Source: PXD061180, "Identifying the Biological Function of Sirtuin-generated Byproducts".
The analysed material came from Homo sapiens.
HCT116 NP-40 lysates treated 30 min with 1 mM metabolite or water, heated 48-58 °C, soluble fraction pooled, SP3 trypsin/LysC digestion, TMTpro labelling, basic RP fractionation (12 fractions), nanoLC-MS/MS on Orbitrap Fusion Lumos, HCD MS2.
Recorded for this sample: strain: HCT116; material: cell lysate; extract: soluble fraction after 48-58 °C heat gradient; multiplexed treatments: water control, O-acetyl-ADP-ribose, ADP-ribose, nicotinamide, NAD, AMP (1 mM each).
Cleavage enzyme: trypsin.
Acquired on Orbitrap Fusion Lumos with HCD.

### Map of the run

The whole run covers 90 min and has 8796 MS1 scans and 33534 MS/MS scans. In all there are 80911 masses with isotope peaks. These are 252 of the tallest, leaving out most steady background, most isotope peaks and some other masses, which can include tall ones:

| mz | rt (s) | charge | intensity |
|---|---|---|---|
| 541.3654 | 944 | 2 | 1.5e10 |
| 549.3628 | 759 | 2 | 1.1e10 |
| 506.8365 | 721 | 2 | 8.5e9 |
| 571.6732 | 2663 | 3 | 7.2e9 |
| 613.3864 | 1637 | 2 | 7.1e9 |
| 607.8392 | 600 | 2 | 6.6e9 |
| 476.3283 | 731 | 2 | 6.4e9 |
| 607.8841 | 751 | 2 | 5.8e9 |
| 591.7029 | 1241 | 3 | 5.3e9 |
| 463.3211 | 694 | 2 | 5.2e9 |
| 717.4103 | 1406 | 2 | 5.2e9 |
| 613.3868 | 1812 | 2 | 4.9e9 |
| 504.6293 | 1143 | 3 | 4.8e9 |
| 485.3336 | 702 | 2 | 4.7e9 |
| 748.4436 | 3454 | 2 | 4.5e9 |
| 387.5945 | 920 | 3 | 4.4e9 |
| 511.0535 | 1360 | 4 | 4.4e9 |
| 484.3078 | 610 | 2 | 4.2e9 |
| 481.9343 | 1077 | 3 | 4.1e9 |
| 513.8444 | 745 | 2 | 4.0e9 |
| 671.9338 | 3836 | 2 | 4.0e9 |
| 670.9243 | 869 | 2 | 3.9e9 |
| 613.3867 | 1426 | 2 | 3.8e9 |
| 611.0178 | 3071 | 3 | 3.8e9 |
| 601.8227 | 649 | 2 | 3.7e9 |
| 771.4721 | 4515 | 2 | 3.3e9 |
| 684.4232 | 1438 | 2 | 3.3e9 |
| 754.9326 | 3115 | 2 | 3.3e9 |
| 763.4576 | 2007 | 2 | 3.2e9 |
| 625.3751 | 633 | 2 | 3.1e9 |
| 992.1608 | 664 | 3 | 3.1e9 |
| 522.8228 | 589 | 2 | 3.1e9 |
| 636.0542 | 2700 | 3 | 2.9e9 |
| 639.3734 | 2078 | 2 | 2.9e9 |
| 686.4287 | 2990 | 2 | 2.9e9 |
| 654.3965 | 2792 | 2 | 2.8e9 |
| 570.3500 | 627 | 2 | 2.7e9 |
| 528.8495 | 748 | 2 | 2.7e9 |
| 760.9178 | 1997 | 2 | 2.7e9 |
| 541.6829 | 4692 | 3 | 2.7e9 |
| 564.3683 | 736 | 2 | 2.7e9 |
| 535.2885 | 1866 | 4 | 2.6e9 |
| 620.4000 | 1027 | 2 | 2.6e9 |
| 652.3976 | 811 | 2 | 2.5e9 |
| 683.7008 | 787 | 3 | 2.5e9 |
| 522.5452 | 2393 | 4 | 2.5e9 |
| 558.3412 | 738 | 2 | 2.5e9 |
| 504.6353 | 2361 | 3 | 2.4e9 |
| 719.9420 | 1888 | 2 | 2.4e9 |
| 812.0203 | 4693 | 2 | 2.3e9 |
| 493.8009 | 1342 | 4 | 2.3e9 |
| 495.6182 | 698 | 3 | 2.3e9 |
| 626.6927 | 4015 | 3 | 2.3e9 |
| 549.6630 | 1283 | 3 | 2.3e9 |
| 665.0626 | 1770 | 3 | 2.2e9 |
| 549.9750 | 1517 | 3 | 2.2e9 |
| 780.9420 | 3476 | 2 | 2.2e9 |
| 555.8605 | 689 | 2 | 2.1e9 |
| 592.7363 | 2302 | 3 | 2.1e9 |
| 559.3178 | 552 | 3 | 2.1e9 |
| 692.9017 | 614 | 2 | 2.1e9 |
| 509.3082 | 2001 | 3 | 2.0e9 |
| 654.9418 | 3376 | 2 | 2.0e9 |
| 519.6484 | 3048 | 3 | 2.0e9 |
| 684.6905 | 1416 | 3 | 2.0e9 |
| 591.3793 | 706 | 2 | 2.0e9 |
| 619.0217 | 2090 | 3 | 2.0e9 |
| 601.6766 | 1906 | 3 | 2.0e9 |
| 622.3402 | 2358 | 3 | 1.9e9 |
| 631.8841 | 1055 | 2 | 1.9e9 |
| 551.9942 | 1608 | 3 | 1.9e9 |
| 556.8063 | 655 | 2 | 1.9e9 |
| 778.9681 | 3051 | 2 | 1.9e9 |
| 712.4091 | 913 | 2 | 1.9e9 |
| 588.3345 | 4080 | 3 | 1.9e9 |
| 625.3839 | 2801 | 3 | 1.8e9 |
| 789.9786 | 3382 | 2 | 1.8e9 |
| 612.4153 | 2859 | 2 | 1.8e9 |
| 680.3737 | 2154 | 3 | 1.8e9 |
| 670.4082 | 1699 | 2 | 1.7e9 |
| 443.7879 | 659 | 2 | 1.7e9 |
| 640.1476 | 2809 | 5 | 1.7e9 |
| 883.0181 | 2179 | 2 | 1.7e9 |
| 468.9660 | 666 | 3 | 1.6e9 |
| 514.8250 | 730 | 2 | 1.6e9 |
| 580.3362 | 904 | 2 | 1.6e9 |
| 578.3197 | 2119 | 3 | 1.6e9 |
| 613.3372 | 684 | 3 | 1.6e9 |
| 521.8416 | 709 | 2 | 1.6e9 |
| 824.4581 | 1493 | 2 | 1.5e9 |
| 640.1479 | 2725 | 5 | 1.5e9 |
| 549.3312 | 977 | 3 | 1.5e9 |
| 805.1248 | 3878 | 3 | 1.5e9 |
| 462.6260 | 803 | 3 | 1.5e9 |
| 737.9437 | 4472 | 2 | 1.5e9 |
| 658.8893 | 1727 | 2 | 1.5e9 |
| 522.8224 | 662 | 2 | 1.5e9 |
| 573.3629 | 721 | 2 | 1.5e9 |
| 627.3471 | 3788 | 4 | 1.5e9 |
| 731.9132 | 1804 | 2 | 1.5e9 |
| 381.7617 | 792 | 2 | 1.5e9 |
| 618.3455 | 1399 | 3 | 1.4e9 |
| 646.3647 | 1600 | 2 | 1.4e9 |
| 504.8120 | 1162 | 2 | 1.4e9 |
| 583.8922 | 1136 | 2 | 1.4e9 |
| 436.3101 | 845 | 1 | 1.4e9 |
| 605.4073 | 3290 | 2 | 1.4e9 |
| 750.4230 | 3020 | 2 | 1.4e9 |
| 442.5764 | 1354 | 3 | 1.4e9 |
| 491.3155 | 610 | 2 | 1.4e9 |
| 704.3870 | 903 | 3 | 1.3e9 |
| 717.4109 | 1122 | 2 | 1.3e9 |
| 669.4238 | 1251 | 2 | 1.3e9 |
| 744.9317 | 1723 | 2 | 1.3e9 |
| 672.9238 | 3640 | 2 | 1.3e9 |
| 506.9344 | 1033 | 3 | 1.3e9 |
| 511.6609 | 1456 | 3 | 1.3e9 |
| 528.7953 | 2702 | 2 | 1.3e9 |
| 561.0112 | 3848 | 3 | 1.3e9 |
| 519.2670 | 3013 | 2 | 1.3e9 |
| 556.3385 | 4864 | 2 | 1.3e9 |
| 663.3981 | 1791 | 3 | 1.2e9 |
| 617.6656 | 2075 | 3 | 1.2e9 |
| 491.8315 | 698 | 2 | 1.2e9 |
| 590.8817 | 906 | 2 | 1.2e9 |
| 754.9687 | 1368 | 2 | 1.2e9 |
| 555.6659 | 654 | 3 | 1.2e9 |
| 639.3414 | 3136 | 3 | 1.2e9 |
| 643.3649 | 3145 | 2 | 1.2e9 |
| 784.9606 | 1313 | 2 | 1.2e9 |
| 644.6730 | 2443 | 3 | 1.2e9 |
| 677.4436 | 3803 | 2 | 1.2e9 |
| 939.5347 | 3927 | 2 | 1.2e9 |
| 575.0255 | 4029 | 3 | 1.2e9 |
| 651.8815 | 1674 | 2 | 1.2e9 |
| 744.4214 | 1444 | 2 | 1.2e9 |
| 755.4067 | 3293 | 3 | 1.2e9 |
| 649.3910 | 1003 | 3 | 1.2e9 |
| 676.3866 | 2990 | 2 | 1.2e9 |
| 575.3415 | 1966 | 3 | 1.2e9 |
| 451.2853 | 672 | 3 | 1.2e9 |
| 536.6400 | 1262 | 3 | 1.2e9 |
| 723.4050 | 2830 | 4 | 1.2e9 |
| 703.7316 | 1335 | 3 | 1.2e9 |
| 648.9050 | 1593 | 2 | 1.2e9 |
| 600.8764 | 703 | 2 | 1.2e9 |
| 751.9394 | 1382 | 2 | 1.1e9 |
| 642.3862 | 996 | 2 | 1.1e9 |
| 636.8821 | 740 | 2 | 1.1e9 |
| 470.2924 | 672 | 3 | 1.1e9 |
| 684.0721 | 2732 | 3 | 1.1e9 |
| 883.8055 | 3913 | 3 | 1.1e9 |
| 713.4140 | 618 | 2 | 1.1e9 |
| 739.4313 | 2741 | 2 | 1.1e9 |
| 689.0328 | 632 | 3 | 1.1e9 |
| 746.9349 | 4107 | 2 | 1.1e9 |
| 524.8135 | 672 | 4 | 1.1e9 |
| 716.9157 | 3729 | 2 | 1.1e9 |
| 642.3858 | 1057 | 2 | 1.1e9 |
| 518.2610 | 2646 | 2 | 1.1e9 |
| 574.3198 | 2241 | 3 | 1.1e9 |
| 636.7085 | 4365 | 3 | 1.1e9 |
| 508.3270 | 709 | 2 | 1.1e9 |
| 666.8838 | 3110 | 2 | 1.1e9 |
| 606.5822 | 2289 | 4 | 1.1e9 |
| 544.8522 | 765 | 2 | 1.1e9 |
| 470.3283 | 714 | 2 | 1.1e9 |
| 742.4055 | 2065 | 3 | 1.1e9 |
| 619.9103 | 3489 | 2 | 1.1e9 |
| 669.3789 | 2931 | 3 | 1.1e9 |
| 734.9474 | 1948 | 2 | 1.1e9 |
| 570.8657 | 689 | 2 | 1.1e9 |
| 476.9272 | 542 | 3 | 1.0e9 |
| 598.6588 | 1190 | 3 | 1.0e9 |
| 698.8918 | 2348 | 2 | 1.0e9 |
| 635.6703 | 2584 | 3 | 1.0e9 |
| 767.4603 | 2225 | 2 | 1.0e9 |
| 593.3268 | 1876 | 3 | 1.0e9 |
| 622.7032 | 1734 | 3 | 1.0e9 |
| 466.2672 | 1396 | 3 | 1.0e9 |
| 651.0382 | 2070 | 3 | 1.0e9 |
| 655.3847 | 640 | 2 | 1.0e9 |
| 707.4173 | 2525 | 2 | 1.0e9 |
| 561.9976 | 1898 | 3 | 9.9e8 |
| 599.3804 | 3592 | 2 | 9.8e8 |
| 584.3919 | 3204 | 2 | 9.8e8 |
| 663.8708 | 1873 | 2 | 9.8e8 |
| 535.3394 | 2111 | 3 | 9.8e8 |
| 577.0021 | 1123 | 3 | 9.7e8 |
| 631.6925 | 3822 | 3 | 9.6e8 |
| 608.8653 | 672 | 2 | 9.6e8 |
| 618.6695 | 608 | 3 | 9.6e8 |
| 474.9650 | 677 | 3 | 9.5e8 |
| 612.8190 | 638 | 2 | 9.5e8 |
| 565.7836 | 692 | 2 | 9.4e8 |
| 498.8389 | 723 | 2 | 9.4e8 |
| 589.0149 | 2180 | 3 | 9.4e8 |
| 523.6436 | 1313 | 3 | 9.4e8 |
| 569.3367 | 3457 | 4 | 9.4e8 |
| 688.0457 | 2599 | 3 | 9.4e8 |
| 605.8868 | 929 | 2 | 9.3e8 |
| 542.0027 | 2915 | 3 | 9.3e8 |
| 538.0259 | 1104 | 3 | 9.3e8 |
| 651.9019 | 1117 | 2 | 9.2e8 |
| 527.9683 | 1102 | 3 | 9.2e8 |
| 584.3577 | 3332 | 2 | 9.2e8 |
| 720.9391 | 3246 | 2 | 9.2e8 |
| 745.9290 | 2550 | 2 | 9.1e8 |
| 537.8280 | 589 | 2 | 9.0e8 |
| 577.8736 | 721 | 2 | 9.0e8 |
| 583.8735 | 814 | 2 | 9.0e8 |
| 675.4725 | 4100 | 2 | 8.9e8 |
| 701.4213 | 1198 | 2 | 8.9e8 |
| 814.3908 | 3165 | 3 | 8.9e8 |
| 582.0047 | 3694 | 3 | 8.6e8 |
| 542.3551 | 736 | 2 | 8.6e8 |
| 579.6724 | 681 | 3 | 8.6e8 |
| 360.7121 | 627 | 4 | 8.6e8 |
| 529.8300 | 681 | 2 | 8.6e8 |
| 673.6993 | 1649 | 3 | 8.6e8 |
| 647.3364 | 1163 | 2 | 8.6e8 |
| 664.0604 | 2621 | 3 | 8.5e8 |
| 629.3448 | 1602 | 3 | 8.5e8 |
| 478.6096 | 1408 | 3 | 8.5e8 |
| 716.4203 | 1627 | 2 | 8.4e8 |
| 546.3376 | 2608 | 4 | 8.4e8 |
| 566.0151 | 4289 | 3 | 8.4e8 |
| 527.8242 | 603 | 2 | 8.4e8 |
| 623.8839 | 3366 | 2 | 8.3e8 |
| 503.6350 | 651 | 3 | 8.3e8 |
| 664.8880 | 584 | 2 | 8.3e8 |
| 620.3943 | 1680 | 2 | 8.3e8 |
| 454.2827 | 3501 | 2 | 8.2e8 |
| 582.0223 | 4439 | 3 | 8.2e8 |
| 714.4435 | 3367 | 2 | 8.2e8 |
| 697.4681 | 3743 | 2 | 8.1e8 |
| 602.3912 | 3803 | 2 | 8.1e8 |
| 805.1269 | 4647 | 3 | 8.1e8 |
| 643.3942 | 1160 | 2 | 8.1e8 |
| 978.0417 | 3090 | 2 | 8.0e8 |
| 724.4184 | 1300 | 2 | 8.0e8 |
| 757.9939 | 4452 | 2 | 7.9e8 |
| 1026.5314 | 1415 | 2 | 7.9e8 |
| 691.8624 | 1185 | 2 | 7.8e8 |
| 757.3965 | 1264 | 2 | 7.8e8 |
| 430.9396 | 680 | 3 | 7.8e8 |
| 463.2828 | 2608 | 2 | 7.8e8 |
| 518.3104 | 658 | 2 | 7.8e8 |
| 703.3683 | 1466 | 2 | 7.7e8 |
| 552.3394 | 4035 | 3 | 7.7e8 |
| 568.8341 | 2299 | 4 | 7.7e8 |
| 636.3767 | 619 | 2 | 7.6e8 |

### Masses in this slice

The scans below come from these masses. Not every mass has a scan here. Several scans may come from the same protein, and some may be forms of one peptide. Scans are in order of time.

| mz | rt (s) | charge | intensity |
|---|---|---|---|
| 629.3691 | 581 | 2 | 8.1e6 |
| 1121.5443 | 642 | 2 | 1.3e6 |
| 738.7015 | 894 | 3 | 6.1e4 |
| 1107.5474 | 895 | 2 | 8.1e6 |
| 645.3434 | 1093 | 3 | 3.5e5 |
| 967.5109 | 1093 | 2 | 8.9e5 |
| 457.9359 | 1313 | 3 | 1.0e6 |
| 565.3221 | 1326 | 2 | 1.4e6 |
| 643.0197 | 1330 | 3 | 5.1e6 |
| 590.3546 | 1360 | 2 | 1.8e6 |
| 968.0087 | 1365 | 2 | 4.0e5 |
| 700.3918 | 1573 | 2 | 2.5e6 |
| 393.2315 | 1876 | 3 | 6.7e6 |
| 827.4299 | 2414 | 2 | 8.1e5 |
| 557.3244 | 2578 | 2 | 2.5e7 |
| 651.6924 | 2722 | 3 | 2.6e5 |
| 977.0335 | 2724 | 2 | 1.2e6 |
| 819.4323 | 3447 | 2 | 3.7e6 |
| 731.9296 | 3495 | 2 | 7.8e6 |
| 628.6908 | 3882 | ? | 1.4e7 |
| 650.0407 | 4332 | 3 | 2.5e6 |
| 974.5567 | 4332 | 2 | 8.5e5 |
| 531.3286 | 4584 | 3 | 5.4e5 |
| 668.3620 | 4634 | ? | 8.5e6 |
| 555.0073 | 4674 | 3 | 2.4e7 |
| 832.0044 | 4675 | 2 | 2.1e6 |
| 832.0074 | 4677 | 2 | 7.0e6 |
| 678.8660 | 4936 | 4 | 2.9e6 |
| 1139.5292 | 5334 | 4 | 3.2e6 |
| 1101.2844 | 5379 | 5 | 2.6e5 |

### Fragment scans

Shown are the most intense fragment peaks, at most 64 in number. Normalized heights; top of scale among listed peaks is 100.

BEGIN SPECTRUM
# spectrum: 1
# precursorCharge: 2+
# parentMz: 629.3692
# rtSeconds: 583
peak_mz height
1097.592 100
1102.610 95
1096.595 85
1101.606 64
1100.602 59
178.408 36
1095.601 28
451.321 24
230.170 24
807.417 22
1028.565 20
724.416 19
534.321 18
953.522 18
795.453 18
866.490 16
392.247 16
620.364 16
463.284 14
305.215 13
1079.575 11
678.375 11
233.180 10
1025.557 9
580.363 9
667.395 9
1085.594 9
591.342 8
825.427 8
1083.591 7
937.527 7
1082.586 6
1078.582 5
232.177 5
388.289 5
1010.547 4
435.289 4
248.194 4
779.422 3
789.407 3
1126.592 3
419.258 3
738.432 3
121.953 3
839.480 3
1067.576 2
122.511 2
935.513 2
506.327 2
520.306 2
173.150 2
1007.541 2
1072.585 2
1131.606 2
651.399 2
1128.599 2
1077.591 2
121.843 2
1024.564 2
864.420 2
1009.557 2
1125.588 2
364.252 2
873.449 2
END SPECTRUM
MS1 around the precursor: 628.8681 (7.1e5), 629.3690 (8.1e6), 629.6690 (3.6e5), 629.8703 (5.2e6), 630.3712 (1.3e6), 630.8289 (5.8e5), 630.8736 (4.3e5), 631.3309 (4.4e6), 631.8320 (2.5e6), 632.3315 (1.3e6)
Peak annotations:
451.32: y1
580.36: y2
667.40: y3
724.42: y4
795.45: y5
866.49: y6
392.25: b1
463.28: b2
534.32: b3
591.34: b4
678.38: b5
807.42: b6
789.41: b6-H2O
364.25: a1
435.29: a2
506.33: a3
779.42: a6
620.36: prec-H2O²⁺
305.22: whole tag
Best match: [TMTpro]-SAAGSEK[TMTpro]
Confidence in the match: 99%

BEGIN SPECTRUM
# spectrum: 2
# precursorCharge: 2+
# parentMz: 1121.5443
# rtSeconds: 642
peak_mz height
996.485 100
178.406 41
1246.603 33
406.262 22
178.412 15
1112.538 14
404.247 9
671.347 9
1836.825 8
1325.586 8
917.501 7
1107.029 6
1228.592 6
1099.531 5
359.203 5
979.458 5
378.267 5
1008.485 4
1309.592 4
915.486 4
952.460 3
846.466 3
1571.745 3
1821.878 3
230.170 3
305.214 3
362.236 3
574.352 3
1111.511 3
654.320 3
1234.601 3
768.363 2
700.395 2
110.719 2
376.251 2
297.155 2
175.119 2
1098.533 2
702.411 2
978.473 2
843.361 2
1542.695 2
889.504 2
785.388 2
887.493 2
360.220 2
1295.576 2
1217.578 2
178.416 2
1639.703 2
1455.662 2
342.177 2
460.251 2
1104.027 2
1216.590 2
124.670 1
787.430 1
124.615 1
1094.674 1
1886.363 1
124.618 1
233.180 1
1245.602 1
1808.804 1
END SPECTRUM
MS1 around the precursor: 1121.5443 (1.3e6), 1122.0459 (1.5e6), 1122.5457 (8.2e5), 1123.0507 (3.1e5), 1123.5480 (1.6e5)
Peak annotations: nothing assigned
Best match: none found

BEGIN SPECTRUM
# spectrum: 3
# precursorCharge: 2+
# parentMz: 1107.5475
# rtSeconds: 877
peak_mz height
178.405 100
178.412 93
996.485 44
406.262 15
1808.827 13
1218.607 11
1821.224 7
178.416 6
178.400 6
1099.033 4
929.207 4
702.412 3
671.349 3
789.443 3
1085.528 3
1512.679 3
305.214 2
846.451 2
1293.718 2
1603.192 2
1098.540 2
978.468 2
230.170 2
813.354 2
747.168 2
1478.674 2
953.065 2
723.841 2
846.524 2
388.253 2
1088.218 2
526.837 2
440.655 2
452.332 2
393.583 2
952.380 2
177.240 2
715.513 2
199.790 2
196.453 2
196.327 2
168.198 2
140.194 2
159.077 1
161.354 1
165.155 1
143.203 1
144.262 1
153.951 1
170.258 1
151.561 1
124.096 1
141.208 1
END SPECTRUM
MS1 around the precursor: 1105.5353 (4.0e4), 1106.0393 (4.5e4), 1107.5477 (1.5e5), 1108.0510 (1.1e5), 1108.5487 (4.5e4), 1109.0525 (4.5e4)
Peak annotations:
671.35: y6
996.49: y9
1512.68: y14
1808.83: y17
406.26: b1
702.41: b4
789.44: b5
1218.61: b9
978.47: y9-H2O
1098.54: prec-H2O²⁺
1099.03: prec-NH3²⁺
305.21: whole tag
Best match: [TMTpro]-TPAQSGAWDPNNPNTPSR
Confidence in the match: 90%

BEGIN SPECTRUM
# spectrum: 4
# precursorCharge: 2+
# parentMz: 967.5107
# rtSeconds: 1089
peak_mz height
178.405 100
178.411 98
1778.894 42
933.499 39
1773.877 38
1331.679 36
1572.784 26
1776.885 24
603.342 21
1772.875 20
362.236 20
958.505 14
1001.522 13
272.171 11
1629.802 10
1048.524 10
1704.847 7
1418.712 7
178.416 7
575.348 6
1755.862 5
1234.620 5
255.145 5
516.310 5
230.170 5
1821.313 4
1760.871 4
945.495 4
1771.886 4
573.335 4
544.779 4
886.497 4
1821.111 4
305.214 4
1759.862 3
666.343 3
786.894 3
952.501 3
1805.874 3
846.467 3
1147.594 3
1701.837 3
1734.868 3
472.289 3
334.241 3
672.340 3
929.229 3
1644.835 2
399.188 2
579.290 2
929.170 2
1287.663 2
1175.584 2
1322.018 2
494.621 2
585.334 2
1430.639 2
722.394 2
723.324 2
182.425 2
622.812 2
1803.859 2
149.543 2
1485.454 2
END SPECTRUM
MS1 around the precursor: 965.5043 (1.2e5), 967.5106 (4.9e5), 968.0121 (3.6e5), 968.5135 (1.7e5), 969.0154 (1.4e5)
Peak annotations:
272.17: y2
472.29: y4
573.34: y5
846.47: y8
933.50: y9
1048.52: y10
1147.59: y11
1234.62: y12
1331.68: y13
666.34: y13²⁺
1418.71: y14
1572.78: y16
786.89: y16²⁺
362.24: b1
516.31: b3
603.34: b4
886.50: b7
1001.52: b8
1175.58: b10
255.15: y2-NH3
585.33: b4-H2O
1644.84: b15-H2O
334.24: a1
575.35: a4
958.51: prec-H2O²⁺
399.19: PSVD internal
305.21: whole tag
Best match: [TMTpro]-GPGSPSVDSSSVTTVPR
Confidence in the match: 99%

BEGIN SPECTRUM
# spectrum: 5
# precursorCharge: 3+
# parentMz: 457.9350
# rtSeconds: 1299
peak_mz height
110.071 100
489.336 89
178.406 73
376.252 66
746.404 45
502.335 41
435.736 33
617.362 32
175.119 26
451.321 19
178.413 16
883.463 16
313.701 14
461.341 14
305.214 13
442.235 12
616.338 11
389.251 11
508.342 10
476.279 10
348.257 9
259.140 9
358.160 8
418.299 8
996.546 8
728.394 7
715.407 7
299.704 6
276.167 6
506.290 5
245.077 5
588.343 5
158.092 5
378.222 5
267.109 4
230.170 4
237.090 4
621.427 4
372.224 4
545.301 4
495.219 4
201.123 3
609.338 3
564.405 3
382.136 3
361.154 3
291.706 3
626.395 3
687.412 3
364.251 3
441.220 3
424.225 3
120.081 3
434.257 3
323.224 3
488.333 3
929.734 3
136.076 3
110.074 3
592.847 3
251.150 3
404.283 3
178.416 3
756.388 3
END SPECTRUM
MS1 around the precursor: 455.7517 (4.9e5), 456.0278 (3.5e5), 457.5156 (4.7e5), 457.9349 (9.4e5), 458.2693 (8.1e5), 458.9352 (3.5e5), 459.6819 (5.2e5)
Peak annotations:
175.12: y1
276.17: y2
389.25: y3
502.34: y4
617.36: y5
746.40: y6
883.46: y7
442.24: y7²⁺
996.55: y8
376.25: b1
489.34: b2
626.40: b3
313.70: b3²⁺
378.22: b4²⁺
435.74: b5²⁺
158.09: y1-NH3
259.14: y2-NH3
372.22: y3-NH3
728.39: y6-H2O
348.26: a1
461.34: a2
245.08: ED internal
251.15: LH internal
267.11: HE internal
358.16: EDL internal
382.14: HED internal
495.22: LHED internal
110.07: Imm-H
305.21: whole tag
Best match: [TMTpro]-ALHEDLLTR
Confidence in the match: 99%

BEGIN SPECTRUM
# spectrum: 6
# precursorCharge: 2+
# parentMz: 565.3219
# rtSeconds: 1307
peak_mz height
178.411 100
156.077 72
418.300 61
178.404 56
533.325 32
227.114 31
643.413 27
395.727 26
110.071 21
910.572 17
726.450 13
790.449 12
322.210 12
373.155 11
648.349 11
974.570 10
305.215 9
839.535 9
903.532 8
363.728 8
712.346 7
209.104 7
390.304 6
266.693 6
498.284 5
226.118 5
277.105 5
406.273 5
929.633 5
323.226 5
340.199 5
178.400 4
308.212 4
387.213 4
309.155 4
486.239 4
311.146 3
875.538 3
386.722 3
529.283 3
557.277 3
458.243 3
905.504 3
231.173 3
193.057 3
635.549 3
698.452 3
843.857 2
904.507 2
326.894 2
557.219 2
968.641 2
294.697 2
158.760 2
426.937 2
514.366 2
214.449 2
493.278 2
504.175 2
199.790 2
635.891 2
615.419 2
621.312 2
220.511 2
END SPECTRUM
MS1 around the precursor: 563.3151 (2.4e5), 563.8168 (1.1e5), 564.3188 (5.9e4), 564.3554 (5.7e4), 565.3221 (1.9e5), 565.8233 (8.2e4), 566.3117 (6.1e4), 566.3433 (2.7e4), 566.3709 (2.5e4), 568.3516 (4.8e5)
Peak annotations:
156.08: y1
227.11: y2
340.20: y3
712.35: y6
418.30: b1
643.41: b3
790.45: b4
903.53: b5
974.57: b6
209.10: y2-H2O
648.35: y6-CH4SO
726.45: b4-CH4SO
839.54: b5-CH4SO
910.57: b6-CH4SO
390.30: a1
615.42: a3
875.54: a5
533.33: prec-CH4SO²⁺
373.16: PQM[Oxidation] internal
486.24: PQM[Oxidation]L internal
557.28: PQM[Oxidation]LA internal
110.07: Imm-H
305.22: whole tag
Best match: [TMTpro]-LPQM[Oxidation]LAH
Confidence in the match: 98%

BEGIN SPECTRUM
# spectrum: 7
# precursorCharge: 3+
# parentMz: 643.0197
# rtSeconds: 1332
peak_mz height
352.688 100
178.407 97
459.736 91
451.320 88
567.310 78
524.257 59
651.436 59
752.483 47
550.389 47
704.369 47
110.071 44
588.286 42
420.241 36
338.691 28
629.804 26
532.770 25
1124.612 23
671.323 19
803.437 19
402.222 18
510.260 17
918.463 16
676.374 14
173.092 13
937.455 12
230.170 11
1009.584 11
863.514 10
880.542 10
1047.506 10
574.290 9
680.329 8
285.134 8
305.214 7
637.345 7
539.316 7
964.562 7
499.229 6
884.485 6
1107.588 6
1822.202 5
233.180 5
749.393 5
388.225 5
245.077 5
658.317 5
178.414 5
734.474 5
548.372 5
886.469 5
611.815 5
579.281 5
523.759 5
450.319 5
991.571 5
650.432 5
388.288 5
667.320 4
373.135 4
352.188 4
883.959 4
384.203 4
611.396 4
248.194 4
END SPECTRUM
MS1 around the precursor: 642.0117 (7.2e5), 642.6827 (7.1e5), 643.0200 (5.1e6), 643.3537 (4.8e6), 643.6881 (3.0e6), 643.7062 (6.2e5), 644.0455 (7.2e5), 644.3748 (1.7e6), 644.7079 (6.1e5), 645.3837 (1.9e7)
Peak annotations:
451.32: y1
550.39: y2
651.44: y3
752.48: y4
880.54: y5
1009.58: y6
1124.61: y7
420.24: b1
567.31: b2
704.37: b3
352.69: b3²⁺
803.44: b4
402.22: b4²⁺
918.46: b5
459.74: b5²⁺
1047.51: b6
524.26: b6²⁺
588.29: b7²⁺
734.47: y4-H2O
863.51: y5-NH3
991.57: y6-H2O
1107.59: y7-NH3
579.28: b7-H2O²⁺
629.80: b8-H2O²⁺
680.33: b9-H2O²⁺
539.32: a2
676.37: a3
637.35: prec-NH3³⁺
245.08: DE internal
285.13: FH internal
373.14: DEQ internal
384.20: FHV internal
499.23: FHVD internal
110.07: Imm-H
305.21: whole tag
Best match: [TMTpro]-DFHVDEQTTVK[TMTpro]
Confidence in the match: 99%

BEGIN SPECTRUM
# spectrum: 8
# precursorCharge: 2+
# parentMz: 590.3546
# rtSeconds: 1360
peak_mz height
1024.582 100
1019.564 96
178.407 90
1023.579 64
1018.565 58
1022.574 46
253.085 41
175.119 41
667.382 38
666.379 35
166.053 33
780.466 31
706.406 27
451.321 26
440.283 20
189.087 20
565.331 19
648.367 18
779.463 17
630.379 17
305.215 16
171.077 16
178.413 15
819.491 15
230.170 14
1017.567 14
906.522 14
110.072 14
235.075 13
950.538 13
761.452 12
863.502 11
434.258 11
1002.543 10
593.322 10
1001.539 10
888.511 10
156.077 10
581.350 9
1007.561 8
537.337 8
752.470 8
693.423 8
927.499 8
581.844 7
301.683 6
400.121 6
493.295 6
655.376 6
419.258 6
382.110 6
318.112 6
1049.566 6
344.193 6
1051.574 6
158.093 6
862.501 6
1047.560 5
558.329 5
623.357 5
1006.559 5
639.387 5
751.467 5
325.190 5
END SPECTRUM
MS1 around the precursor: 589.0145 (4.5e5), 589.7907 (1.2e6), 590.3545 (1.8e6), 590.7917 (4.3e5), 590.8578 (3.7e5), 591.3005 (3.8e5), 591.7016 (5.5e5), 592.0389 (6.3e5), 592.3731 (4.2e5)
Peak annotations:
175.12: y1
761.45: y7
419.26: b1
593.32: b3
706.41: b4
819.49: b5
906.52: b6
158.09: y1-NH3
344.19: y3-NH3
888.51: b6-H2O
565.33: a3
581.35: prec-H2O²⁺
581.84: prec-NH3²⁺
305.22: whole tag
Best match: [TMTpro]-NSSLLSVR
Confidence in the match: 90%

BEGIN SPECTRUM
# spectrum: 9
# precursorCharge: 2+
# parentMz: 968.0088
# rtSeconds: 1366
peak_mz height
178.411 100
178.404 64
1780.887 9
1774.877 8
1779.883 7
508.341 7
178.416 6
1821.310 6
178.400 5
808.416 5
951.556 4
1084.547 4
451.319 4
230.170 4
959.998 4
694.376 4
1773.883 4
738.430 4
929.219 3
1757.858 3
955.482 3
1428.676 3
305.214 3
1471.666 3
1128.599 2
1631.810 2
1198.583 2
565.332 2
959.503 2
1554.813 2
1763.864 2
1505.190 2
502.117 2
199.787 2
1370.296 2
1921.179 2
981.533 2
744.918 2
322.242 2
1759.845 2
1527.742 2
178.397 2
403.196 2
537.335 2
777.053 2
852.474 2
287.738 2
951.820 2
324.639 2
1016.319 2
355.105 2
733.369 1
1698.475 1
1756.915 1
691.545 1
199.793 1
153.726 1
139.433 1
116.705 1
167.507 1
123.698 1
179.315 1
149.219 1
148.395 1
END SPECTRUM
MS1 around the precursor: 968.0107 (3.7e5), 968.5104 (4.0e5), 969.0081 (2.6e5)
Peak annotations:
451.32: y1
508.34: y2
738.43: y4
852.47: y5
565.33: b2
694.38: b3
808.42: b4
955.48: b5
537.34: a2
959.50: prec-NH3²⁺
305.21: whole tag
960.00: prec-NH3²⁺ 13C
Best match: [TMTpro]-PYENFQNTEGK[TMTpro]
Confidence in the match: 90%

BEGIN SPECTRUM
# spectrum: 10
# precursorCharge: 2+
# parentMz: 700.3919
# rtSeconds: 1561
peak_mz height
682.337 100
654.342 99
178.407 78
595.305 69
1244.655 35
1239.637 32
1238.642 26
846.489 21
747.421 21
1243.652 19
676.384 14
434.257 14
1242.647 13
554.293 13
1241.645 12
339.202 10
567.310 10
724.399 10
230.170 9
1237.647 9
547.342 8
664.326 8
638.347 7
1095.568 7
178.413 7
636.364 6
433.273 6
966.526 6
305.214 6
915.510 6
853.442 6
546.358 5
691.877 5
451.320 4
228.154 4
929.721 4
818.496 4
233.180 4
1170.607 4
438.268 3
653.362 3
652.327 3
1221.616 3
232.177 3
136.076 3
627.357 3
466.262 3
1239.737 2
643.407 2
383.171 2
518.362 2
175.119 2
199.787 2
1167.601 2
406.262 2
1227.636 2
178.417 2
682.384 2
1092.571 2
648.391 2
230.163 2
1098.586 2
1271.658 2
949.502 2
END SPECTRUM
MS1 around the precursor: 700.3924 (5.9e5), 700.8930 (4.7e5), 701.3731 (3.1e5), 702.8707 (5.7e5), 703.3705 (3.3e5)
Peak annotations: nothing assigned
Best match: none found

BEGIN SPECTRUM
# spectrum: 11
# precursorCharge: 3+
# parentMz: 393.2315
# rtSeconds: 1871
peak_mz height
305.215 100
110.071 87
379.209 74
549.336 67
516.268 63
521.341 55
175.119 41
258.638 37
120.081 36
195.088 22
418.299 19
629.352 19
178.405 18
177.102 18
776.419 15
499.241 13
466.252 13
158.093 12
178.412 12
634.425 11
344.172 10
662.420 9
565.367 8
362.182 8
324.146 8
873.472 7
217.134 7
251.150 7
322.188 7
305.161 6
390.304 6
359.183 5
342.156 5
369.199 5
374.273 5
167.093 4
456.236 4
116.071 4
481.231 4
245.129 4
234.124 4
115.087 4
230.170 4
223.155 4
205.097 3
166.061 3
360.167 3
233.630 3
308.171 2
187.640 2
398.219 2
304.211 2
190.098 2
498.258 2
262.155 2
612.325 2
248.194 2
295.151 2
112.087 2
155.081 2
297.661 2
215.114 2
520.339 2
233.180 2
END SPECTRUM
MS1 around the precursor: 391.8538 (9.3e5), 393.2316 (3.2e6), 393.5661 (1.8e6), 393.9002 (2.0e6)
Peak annotations:
175.12: y1
322.19: y2
379.21: y3
516.27: y4
258.64: y4²⁺
629.35: y5
776.42: y6
549.34: b2
662.42: b3
158.09: y1-NH3
305.16: y2-NH3
362.18: y3-NH3
498.26: y4-H2O
499.24: y4-NH3
612.33: y5-NH3
374.27: a1
521.34: a2
634.43: a3
167.09: HG-CO internal
177.10: GF-CO internal
195.09: HG internal
205.10: GF internal
223.16: LH-CO internal
251.15: LH internal
308.17: LHG internal
342.16: HGF internal
398.22: FLH internal
110.07: Imm-H
112.09: Imm-R-NH3
120.08: Imm-F
305.22: whole tag
Best match: [TMTpro]-PFLHGFR
Confidence in the match: 99%

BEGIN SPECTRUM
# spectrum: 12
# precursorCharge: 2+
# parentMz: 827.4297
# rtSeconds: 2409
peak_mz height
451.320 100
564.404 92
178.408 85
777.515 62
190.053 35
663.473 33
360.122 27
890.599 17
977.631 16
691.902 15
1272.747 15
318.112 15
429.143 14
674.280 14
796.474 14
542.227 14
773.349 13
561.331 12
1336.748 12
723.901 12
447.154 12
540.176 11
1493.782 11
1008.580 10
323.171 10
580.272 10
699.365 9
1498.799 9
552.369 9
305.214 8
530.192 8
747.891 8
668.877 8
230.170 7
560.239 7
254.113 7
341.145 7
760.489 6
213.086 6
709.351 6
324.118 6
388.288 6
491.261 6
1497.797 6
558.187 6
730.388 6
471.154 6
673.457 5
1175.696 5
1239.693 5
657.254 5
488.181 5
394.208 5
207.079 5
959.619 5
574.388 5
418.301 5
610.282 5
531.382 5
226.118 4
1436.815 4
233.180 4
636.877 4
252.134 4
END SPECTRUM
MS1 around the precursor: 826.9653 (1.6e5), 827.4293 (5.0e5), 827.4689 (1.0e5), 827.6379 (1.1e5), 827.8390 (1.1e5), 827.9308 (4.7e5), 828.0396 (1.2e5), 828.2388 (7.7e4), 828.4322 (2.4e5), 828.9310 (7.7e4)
Peak annotations:
451.32: y1
564.40: y2
663.47: y3
777.52: y4
890.60: y5
977.63: y6
1239.69: y8
1336.75: y9
668.88: y9²⁺
190.05: b1
318.11: b2
530.19: b4
760.49: y4-NH3
959.62: y6-H2O
1175.70: y8-CH4SO
1272.75: y9-CH4SO
636.88: y9-CH4SO²⁺
723.90: y10-H2O²⁺
254.11: b2-CH4SO
213.09: PD internal
226.12: QP internal
341.15: QPD internal
360.12: PDM[Oxidation] internal
447.15: PDM[Oxidation]S internal
488.18: QPDM[Oxidation] internal
560.24: PDM[Oxidation]SL internal
674.28: PDM[Oxidation]SLN internal
305.21: whole tag
Best match: [Acetyl]-M[Oxidation]QPDM[Oxidation]SLNVIK[TMTpro]
Confidence in the match: 99%

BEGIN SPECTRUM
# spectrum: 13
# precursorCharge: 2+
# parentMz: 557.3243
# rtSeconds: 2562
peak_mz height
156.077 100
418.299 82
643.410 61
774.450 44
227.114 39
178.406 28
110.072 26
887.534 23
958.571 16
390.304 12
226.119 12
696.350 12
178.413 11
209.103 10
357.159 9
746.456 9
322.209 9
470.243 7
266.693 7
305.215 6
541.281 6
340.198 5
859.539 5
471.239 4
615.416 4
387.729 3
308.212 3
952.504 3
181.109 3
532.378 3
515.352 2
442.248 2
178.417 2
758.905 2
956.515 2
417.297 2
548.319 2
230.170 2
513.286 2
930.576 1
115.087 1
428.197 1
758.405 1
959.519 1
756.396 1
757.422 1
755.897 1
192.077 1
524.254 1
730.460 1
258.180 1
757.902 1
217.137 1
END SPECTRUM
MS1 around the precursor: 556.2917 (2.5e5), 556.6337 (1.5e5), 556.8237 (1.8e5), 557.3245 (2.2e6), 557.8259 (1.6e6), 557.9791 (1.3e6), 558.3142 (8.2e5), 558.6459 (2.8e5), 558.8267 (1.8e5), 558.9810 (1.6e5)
Compared with scan 6, this peptide measures about 16.00 Da lighter. Recurring here: scan 6's b1, b3, y1, y2 and y3. Moved by the same mass: that scan's b4 to 774.45, b5 to 887.53, b6 to 958.57, y6 to 696.35.
Peak annotations:
156.08: y1
227.11: y2
340.20: y3
471.24: y4
696.35: y6
418.30: b1
515.35: b2
643.41: b3
774.45: b4
887.53: b5
958.57: b6
209.10: y2-H2O
757.42: b4-NH3
390.30: a1
615.42: a3
746.46: a4
859.54: a5
930.58: a6
548.32: prec-H2O²⁺
226.12: PQ internal
357.16: PQM internal
470.24: PQML internal
541.28: PQMLA internal
110.07: Imm-H
305.22: whole tag
Best match: [TMTpro]-LPQMLAH
Confidence in the match: 99%

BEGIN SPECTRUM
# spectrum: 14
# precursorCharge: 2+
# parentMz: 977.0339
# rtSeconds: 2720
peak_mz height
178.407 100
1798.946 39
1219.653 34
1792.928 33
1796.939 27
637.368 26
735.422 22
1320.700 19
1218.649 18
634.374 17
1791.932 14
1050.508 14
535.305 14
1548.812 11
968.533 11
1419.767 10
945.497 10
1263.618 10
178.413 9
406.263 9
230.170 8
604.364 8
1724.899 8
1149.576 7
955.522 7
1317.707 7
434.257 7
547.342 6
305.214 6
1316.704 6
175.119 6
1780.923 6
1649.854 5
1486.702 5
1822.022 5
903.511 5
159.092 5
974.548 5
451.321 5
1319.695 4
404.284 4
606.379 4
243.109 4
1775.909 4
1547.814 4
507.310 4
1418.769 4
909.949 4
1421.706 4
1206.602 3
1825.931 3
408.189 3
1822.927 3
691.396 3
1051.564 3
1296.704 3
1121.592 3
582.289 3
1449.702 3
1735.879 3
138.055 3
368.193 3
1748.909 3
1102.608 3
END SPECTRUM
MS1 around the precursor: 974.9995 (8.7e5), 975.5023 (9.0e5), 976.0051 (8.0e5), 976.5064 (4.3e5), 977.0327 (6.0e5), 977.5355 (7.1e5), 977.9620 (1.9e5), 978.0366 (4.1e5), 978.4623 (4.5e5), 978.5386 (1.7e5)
Peak annotations:
175.12: y1
637.37: y5
1121.59: y10
1218.65: y11
1319.70: y12
1418.77: y13
1547.81: y14
406.26: b1
535.31: b2
634.37: b3
735.42: b4
903.51: b6
974.55: b7
1102.61: b8
1316.70: b10
408.19: y3-NH3
507.31: a2
606.38: a3
368.19: PAAQ internal
582.29: PAAQVD internal
305.21: whole tag
1317.71: b10 13C
Best match: [TMTpro]-TEVTPAAQVDVLYSR
Confidence in the match: 99%

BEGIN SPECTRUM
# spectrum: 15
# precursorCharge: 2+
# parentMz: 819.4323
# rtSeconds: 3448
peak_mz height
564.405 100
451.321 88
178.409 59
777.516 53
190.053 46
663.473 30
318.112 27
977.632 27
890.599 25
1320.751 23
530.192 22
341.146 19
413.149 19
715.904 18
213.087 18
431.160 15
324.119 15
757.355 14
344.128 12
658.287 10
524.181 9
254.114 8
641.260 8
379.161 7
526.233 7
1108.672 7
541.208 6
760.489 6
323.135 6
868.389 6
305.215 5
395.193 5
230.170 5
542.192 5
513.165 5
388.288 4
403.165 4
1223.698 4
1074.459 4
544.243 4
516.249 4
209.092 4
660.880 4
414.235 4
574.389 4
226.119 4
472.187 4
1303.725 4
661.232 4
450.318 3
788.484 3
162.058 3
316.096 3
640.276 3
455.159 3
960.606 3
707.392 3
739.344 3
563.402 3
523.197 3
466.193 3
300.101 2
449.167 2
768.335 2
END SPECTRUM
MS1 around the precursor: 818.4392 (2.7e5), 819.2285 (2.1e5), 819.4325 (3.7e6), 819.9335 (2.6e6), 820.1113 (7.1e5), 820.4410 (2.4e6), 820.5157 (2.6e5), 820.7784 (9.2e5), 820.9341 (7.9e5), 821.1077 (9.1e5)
Relative to scan 12, the neutral mass is about 15.99 Da lighter. Shared peaks include that scan's b2, b4, y1, y2, y3, y4, y5 and y6. Shifted by that mass, divided by the ion's charge: scan 12's y8 to 1223.70, y9 to 1320.75, y9²⁺ to 660.88.
Peak annotations:
451.32: y1
564.41: y2
663.47: y3
777.52: y4
890.60: y5
977.63: y6
1108.67: y7
1223.70: y8
1320.75: y9
660.88: y9²⁺
190.05: b1
318.11: b2
530.19: b4
661.23: b5
1074.46: b9
760.49: y4-NH3
960.61: y6-NH3
1303.73: y9-NH3
715.90: y10-H2O²⁺
254.11: b2-CH4SO
300.10: b2-H2O
466.19: b4-CH4SO
513.17: b4-NH3
162.06: a1
213.09: PD internal
226.12: QP internal
341.15: QPD internal
344.13: PDM internal
414.24: SLNV internal
431.16: PDMS internal
472.19: QPDM internal
544.24: PDMSL internal
658.29: PDMSLN internal
305.22: whole tag
Best match: [Acetyl]-M[Oxidation]QPDMSLNVIK[TMTpro]
Confidence in the match: 99%

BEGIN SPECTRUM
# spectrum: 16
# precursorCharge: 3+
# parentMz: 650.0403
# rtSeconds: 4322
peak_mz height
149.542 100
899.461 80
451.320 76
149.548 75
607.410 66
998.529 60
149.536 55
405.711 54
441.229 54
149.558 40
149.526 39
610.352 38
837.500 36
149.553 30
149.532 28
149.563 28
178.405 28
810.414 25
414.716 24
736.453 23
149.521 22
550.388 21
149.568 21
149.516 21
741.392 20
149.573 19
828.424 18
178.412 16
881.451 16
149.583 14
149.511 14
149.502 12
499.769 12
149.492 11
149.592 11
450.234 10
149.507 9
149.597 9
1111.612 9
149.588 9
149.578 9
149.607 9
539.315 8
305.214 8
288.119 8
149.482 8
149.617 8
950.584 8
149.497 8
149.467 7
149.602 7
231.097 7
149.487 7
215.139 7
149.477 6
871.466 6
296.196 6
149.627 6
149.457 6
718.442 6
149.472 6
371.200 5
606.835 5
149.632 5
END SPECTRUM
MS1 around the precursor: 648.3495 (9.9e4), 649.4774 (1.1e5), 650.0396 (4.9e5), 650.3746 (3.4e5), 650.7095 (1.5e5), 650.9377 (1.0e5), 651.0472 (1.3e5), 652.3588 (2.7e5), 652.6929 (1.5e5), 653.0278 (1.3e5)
Peak annotations:
451.32: y1
550.39: y2
607.41: y3
736.45: y4
837.50: y5
950.58: y6
539.32: b2
610.35: b3
741.39: b4
828.42: b5
899.46: b6
998.53: b7
1111.61: b8
718.44: y4-H2O
810.41: b5-H2O
881.45: b6-H2O
871.47: a6
288.12: TEG internal
305.21: whole tag
Best match: [TMTpro]-SFAMSAVITEGVK[TMTpro]
Confidence in the match: 99%

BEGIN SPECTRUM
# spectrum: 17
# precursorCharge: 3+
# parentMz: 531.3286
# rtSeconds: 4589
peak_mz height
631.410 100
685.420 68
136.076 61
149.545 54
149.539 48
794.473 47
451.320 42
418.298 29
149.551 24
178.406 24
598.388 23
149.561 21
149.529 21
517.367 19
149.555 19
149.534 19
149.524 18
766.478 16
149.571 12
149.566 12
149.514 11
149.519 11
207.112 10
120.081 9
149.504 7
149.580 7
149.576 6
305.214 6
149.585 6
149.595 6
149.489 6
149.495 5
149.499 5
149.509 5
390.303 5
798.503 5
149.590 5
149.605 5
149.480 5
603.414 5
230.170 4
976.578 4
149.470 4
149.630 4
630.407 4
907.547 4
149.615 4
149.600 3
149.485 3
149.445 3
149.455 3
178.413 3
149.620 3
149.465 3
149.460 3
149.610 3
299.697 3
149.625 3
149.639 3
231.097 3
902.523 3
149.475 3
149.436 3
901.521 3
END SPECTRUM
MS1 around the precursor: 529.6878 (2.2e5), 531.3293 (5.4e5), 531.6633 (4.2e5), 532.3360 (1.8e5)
Peak annotations:
451.32: y1
598.39: y2
299.70: y2²⁺
685.42: y3
798.50: y4
418.30: b1
517.37: b2
631.41: b3
794.47: b4
976.58: b6-H2O
390.30: a1
603.41: a3
766.48: a4
120.08: Imm-F
136.08: Imm-Y
305.21: whole tag
Best match: [TMTpro]-LVNYISFK[TMTpro]
Confidence in the match: 99%

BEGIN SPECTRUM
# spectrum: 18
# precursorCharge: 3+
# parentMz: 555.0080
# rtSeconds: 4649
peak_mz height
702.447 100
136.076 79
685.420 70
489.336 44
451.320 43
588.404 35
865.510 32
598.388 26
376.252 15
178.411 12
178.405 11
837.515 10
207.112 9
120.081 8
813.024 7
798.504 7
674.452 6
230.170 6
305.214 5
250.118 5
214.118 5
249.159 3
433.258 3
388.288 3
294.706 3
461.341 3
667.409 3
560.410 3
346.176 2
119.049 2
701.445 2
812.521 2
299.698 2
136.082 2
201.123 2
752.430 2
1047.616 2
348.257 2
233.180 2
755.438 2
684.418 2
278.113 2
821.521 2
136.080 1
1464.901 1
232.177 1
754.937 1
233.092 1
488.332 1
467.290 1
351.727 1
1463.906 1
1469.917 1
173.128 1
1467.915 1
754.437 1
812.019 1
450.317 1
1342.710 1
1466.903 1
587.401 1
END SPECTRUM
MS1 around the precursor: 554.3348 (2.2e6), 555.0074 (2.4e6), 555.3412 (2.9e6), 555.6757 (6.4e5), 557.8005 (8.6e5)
Relative to scan 17, the neutral mass is about 71.04 Da heavier. Shared peaks include that scan's y1, y2, y2²⁺, y3 and y4. Moved by the same mass: that scan's b1 to 489.34 (b2 here), b2 to 588.40 (b3 here), b3 to 702.45 (b4 here), b4 to 865.51 (b5 here).
Peak annotations:
451.32: y1
598.39: y2
299.70: y2²⁺
685.42: y3
798.50: y4
376.25: b1
489.34: b2
588.40: b3
702.45: b4
865.51: b5
667.41: y3-H2O
1047.62: b7-H2O
348.26: a1
461.34: a2
560.41: a3
674.45: a4
837.52: a5
173.13: IS-CO internal
201.12: IS internal
214.12: VN internal
250.12: NY-CO internal
278.11: NY internal
120.08: Imm-F
136.08: Imm-Y
305.21: whole tag
Best match: [TMTpro]-ALVNYISFK[TMTpro]
Confidence in the match: 99%

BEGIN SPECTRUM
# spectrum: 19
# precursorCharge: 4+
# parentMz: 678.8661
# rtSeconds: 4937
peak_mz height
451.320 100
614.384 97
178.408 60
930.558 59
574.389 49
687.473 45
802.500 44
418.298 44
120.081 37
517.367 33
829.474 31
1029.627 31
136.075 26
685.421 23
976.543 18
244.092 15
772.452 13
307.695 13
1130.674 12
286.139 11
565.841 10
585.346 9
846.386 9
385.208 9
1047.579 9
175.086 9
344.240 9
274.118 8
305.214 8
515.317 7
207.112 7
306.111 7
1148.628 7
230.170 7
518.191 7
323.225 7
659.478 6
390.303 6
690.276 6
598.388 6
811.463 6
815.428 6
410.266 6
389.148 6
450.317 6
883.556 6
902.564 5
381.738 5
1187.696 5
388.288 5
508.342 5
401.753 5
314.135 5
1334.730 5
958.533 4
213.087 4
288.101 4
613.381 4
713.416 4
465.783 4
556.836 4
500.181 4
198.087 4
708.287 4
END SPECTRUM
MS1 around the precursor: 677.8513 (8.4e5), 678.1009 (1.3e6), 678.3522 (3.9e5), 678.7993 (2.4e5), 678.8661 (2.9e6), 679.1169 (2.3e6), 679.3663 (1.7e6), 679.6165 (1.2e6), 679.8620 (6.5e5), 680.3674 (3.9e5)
Peak annotations:
451.32: y1
614.38: y2
307.70: y2²⁺
685.42: y3
772.45: y4
829.47: y5
976.54: y6
1047.58: y7
1148.63: y8
418.30: b1
517.37: b2
574.39: b3
687.47: b4
802.50: b5
930.56: b6
1029.63: b7
1130.67: b8
1187.70: b9
1334.73: b10
811.46: y5-H2O
958.53: y6-H2O
390.30: a1
659.48: a4
902.56: a6
244.09: DQ internal
286.14: GLD internal
288.10: TGM[Oxidation]-H2O internal
306.11: TGM[Oxidation] internal
385.21: VGLD internal
120.08: Imm-F
136.08: Imm-Y
305.21: whole tag
Best match: [TMTpro]-IVGLDQVTGM[Oxidation]TETAFGSAYK[TMTpro]
Confidence in the match: 99%

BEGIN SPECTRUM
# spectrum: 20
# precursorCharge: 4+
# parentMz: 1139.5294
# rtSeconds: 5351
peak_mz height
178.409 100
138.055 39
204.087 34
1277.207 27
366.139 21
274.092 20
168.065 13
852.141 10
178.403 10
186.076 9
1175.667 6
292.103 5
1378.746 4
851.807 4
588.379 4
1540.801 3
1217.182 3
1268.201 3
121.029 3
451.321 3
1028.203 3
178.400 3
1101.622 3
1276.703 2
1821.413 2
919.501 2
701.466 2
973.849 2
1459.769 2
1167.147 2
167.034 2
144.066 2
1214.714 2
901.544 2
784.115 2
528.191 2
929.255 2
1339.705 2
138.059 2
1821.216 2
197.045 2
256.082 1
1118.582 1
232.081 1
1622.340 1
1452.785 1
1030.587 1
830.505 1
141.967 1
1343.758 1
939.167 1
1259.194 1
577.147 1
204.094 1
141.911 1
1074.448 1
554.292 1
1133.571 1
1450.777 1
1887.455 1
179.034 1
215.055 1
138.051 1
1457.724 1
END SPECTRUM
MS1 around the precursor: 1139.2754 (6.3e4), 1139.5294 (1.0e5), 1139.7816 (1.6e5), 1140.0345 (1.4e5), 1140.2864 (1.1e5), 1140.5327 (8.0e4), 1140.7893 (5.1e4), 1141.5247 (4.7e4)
Peak annotations:
451.32: y1
588.38: y2
701.47: y3
830.51: y4
901.54: y5
1030.59: y6
1101.62: y7
1214.71: y8
1343.76: y9
138.06: oxonium HexNAc fragment
144.07: oxonium HexNAc fragment
168.07: oxonium HexNAc-2H2O
186.08: oxonium HexNAc-H2O
204.09: oxonium HexNAc
274.09: oxonium NeuAc-H2O
292.10: oxonium NeuAc
366.14: oxonium HexHexNAc
528.19: oxonium Hex2HexNAc
784.12: Y0³⁺
851.81: Y1³⁺
919.50: Y2³⁺
1175.67: Y0²⁺
1277.21: Y1²⁺
1378.75: Y2²⁺
1459.77: Y3²⁺
1540.80: Y4²⁺
852.14: Y1³⁺ 13C
Best match: [TMTpro]-GLGFN[Glycan:HexNAc4Hex5NeuAc2]LTELAEAEIHK[TMTpro]
Confidence in the match: 90%

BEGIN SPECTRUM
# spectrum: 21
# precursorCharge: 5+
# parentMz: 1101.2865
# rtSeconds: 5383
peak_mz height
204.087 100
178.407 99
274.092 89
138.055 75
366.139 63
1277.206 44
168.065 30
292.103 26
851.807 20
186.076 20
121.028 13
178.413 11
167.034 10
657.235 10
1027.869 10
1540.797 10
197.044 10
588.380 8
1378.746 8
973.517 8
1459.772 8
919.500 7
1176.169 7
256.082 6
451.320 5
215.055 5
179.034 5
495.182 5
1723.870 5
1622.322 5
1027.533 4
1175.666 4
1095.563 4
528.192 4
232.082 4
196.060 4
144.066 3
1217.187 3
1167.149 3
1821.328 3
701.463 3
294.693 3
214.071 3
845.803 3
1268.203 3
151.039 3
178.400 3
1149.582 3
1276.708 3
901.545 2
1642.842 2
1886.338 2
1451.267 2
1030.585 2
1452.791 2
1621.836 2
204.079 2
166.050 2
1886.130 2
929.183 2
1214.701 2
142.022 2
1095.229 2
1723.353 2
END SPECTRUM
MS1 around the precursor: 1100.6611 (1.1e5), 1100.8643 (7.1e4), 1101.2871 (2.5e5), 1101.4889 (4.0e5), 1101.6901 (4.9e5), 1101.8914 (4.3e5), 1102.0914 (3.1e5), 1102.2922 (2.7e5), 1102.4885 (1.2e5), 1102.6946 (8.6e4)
Peak annotations:
451.32: y1
588.38: y2
294.69: y2²⁺
701.46: y3
901.55: y5
1030.59: y6
1214.70: y8
138.06: oxonium HexNAc fragment
144.07: oxonium HexNAc fragment
168.07: oxonium HexNAc-2H2O
186.08: oxonium HexNAc-H2O
204.09: oxonium HexNAc
274.09: oxonium NeuAc-H2O
292.10: oxonium NeuAc
366.14: oxonium HexHexNAc
528.19: oxonium Hex2HexNAc
657.24: oxonium HexHexNAcNeuAc
851.81: Y1³⁺
919.50: Y2³⁺
973.52: Y3³⁺
1027.53: Y4³⁺
1175.67: Y0²⁺
1277.21: Y1²⁺
1378.75: Y2²⁺
1459.77: Y3²⁺
1540.80: Y4²⁺
1621.84: Y5²⁺
1027.87: Y4³⁺ 13C
1176.17: Y0²⁺ 13C
Best match: [TMTpro]-GLGFN[Glycan:HexNAc5Hex6NeuAc4]LTELAEAEIHK[TMTpro]
Confidence in the match: 90%

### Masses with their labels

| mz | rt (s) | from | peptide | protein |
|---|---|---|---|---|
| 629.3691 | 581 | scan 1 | [TMTpro]-SAAGSEK[TMTpro] | SUPT5H |
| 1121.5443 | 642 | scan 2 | unknown | - |
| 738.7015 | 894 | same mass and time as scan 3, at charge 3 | [TMTpro]-TPAQSGAWDPNNPNTPSR | SUPT5H |
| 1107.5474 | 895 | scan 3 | [TMTpro]-TPAQSGAWDPNNPNTPSR | SUPT5H |
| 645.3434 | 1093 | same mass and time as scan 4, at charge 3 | [TMTpro]-GPGSPSVDSSSVTTVPR | FHIP1B |
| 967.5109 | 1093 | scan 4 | [TMTpro]-GPGSPSVDSSSVTTVPR | FHIP1B |
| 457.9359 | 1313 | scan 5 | [TMTpro]-ALHEDLLTR | FHIP1B |
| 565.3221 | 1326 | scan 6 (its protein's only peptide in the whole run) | [TMTpro]-LPQM[Oxidation]LAH | LRSAM1 (rests on one peptide) |
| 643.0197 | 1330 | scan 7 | [TMTpro]-DFHVDEQTTVK[TMTpro] | SERPINA1 of Bos taurus, a contaminant |
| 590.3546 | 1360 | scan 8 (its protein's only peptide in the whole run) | [TMTpro]-NSSLLSVR | VPS13D (rests on one peptide) |
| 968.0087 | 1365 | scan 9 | [TMTpro]-PYENFQNTEGK[TMTpro] | RIPK1 |
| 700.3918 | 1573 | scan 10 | unknown | - |
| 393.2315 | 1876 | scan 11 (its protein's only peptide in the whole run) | [TMTpro]-PFLHGFR | ASB6 (rests on one peptide) |
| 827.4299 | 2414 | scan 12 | [Acetyl]-M[Oxidation]QPDM[Oxidation]SLNVIK[TMTpro] | RIPK1 |
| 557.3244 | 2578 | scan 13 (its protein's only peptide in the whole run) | [TMTpro]-LPQMLAH | LRSAM1 (rests on one peptide) |
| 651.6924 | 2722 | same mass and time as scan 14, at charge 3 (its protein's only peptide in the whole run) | [TMTpro]-TEVTPAAQVDVLYSR | LIME1 (rests on one peptide) |
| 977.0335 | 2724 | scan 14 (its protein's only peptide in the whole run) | [TMTpro]-TEVTPAAQVDVLYSR | LIME1 (rests on one peptide) |
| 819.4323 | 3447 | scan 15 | [Acetyl]-M[Oxidation]QPDMSLNVIK[TMTpro] | RIPK1 |
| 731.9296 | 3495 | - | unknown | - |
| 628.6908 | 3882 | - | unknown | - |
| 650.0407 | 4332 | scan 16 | [TMTpro]-SFAMSAVITEGVK[TMTpro] | SUPT5H |
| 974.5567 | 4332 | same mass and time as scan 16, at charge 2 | [TMTpro]-SFAMSAVITEGVK[TMTpro] | SUPT5H |
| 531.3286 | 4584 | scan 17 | [TMTpro]-LVNYISFK[TMTpro] | SERPINA1 of Bos taurus, a contaminant |
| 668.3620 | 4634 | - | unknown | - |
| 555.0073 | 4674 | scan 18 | [TMTpro]-ALVNYISFK[TMTpro] | SERPINA1 of Bos taurus, a contaminant |
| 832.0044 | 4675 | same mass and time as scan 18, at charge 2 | [TMTpro]-ALVNYISFK[TMTpro] | SERPINA1 of Bos taurus, a contaminant |
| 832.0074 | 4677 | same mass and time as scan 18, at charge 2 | [TMTpro]-ALVNYISFK[TMTpro] | SERPINA1 of Bos taurus, a contaminant |
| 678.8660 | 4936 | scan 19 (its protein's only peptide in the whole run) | [TMTpro]-IVGLDQVTGM[Oxidation]TETAFGSAYK[TMTpro] | MYH10 (rests on one peptide) |
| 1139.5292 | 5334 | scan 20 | [TMTpro]-GLGFN[Glycan:HexNAc4Hex5NeuAc2]LTELAEAEIHK[TMTpro] | SERPINA1 of Bos taurus, a contaminant |
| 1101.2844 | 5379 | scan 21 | [TMTpro]-GLGFN[Glycan:HexNAc5Hex6NeuAc4]LTELAEAEIHK[TMTpro] | SERPINA1 of Bos taurus, a contaminant |

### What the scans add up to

- Scans 1, 3 and 16: 3 peptides of Transcription elongation factor SPT5 (SUPT5H, O00267). These scans cover residues 32-38, 375-387 and 814-831 of its 1087 residues.
- Scans 4 and 5: 2 peptides of FHF complex subunit HOOK-interacting protein 1B (FHIP1B, Q8N612). These scans cover residues 100-108 and 479-495 of its 972 residues.
- Scans 7, 17, 18, 20 and 21: 4 peptides of Alpha-1-antiproteinase (SERPINA1, P34955, Bos taurus), a common contaminant. These scans cover residues 101-116, 205-213 and 229-239 of its 416 residues.
- Scans 9, 12 and 15: 2 peptides of Receptor-interacting serine/threonine-protein kinase 1 (RIPK1, Q13546). These scans cover residues 1-11 and 425-435 of its 671 residues.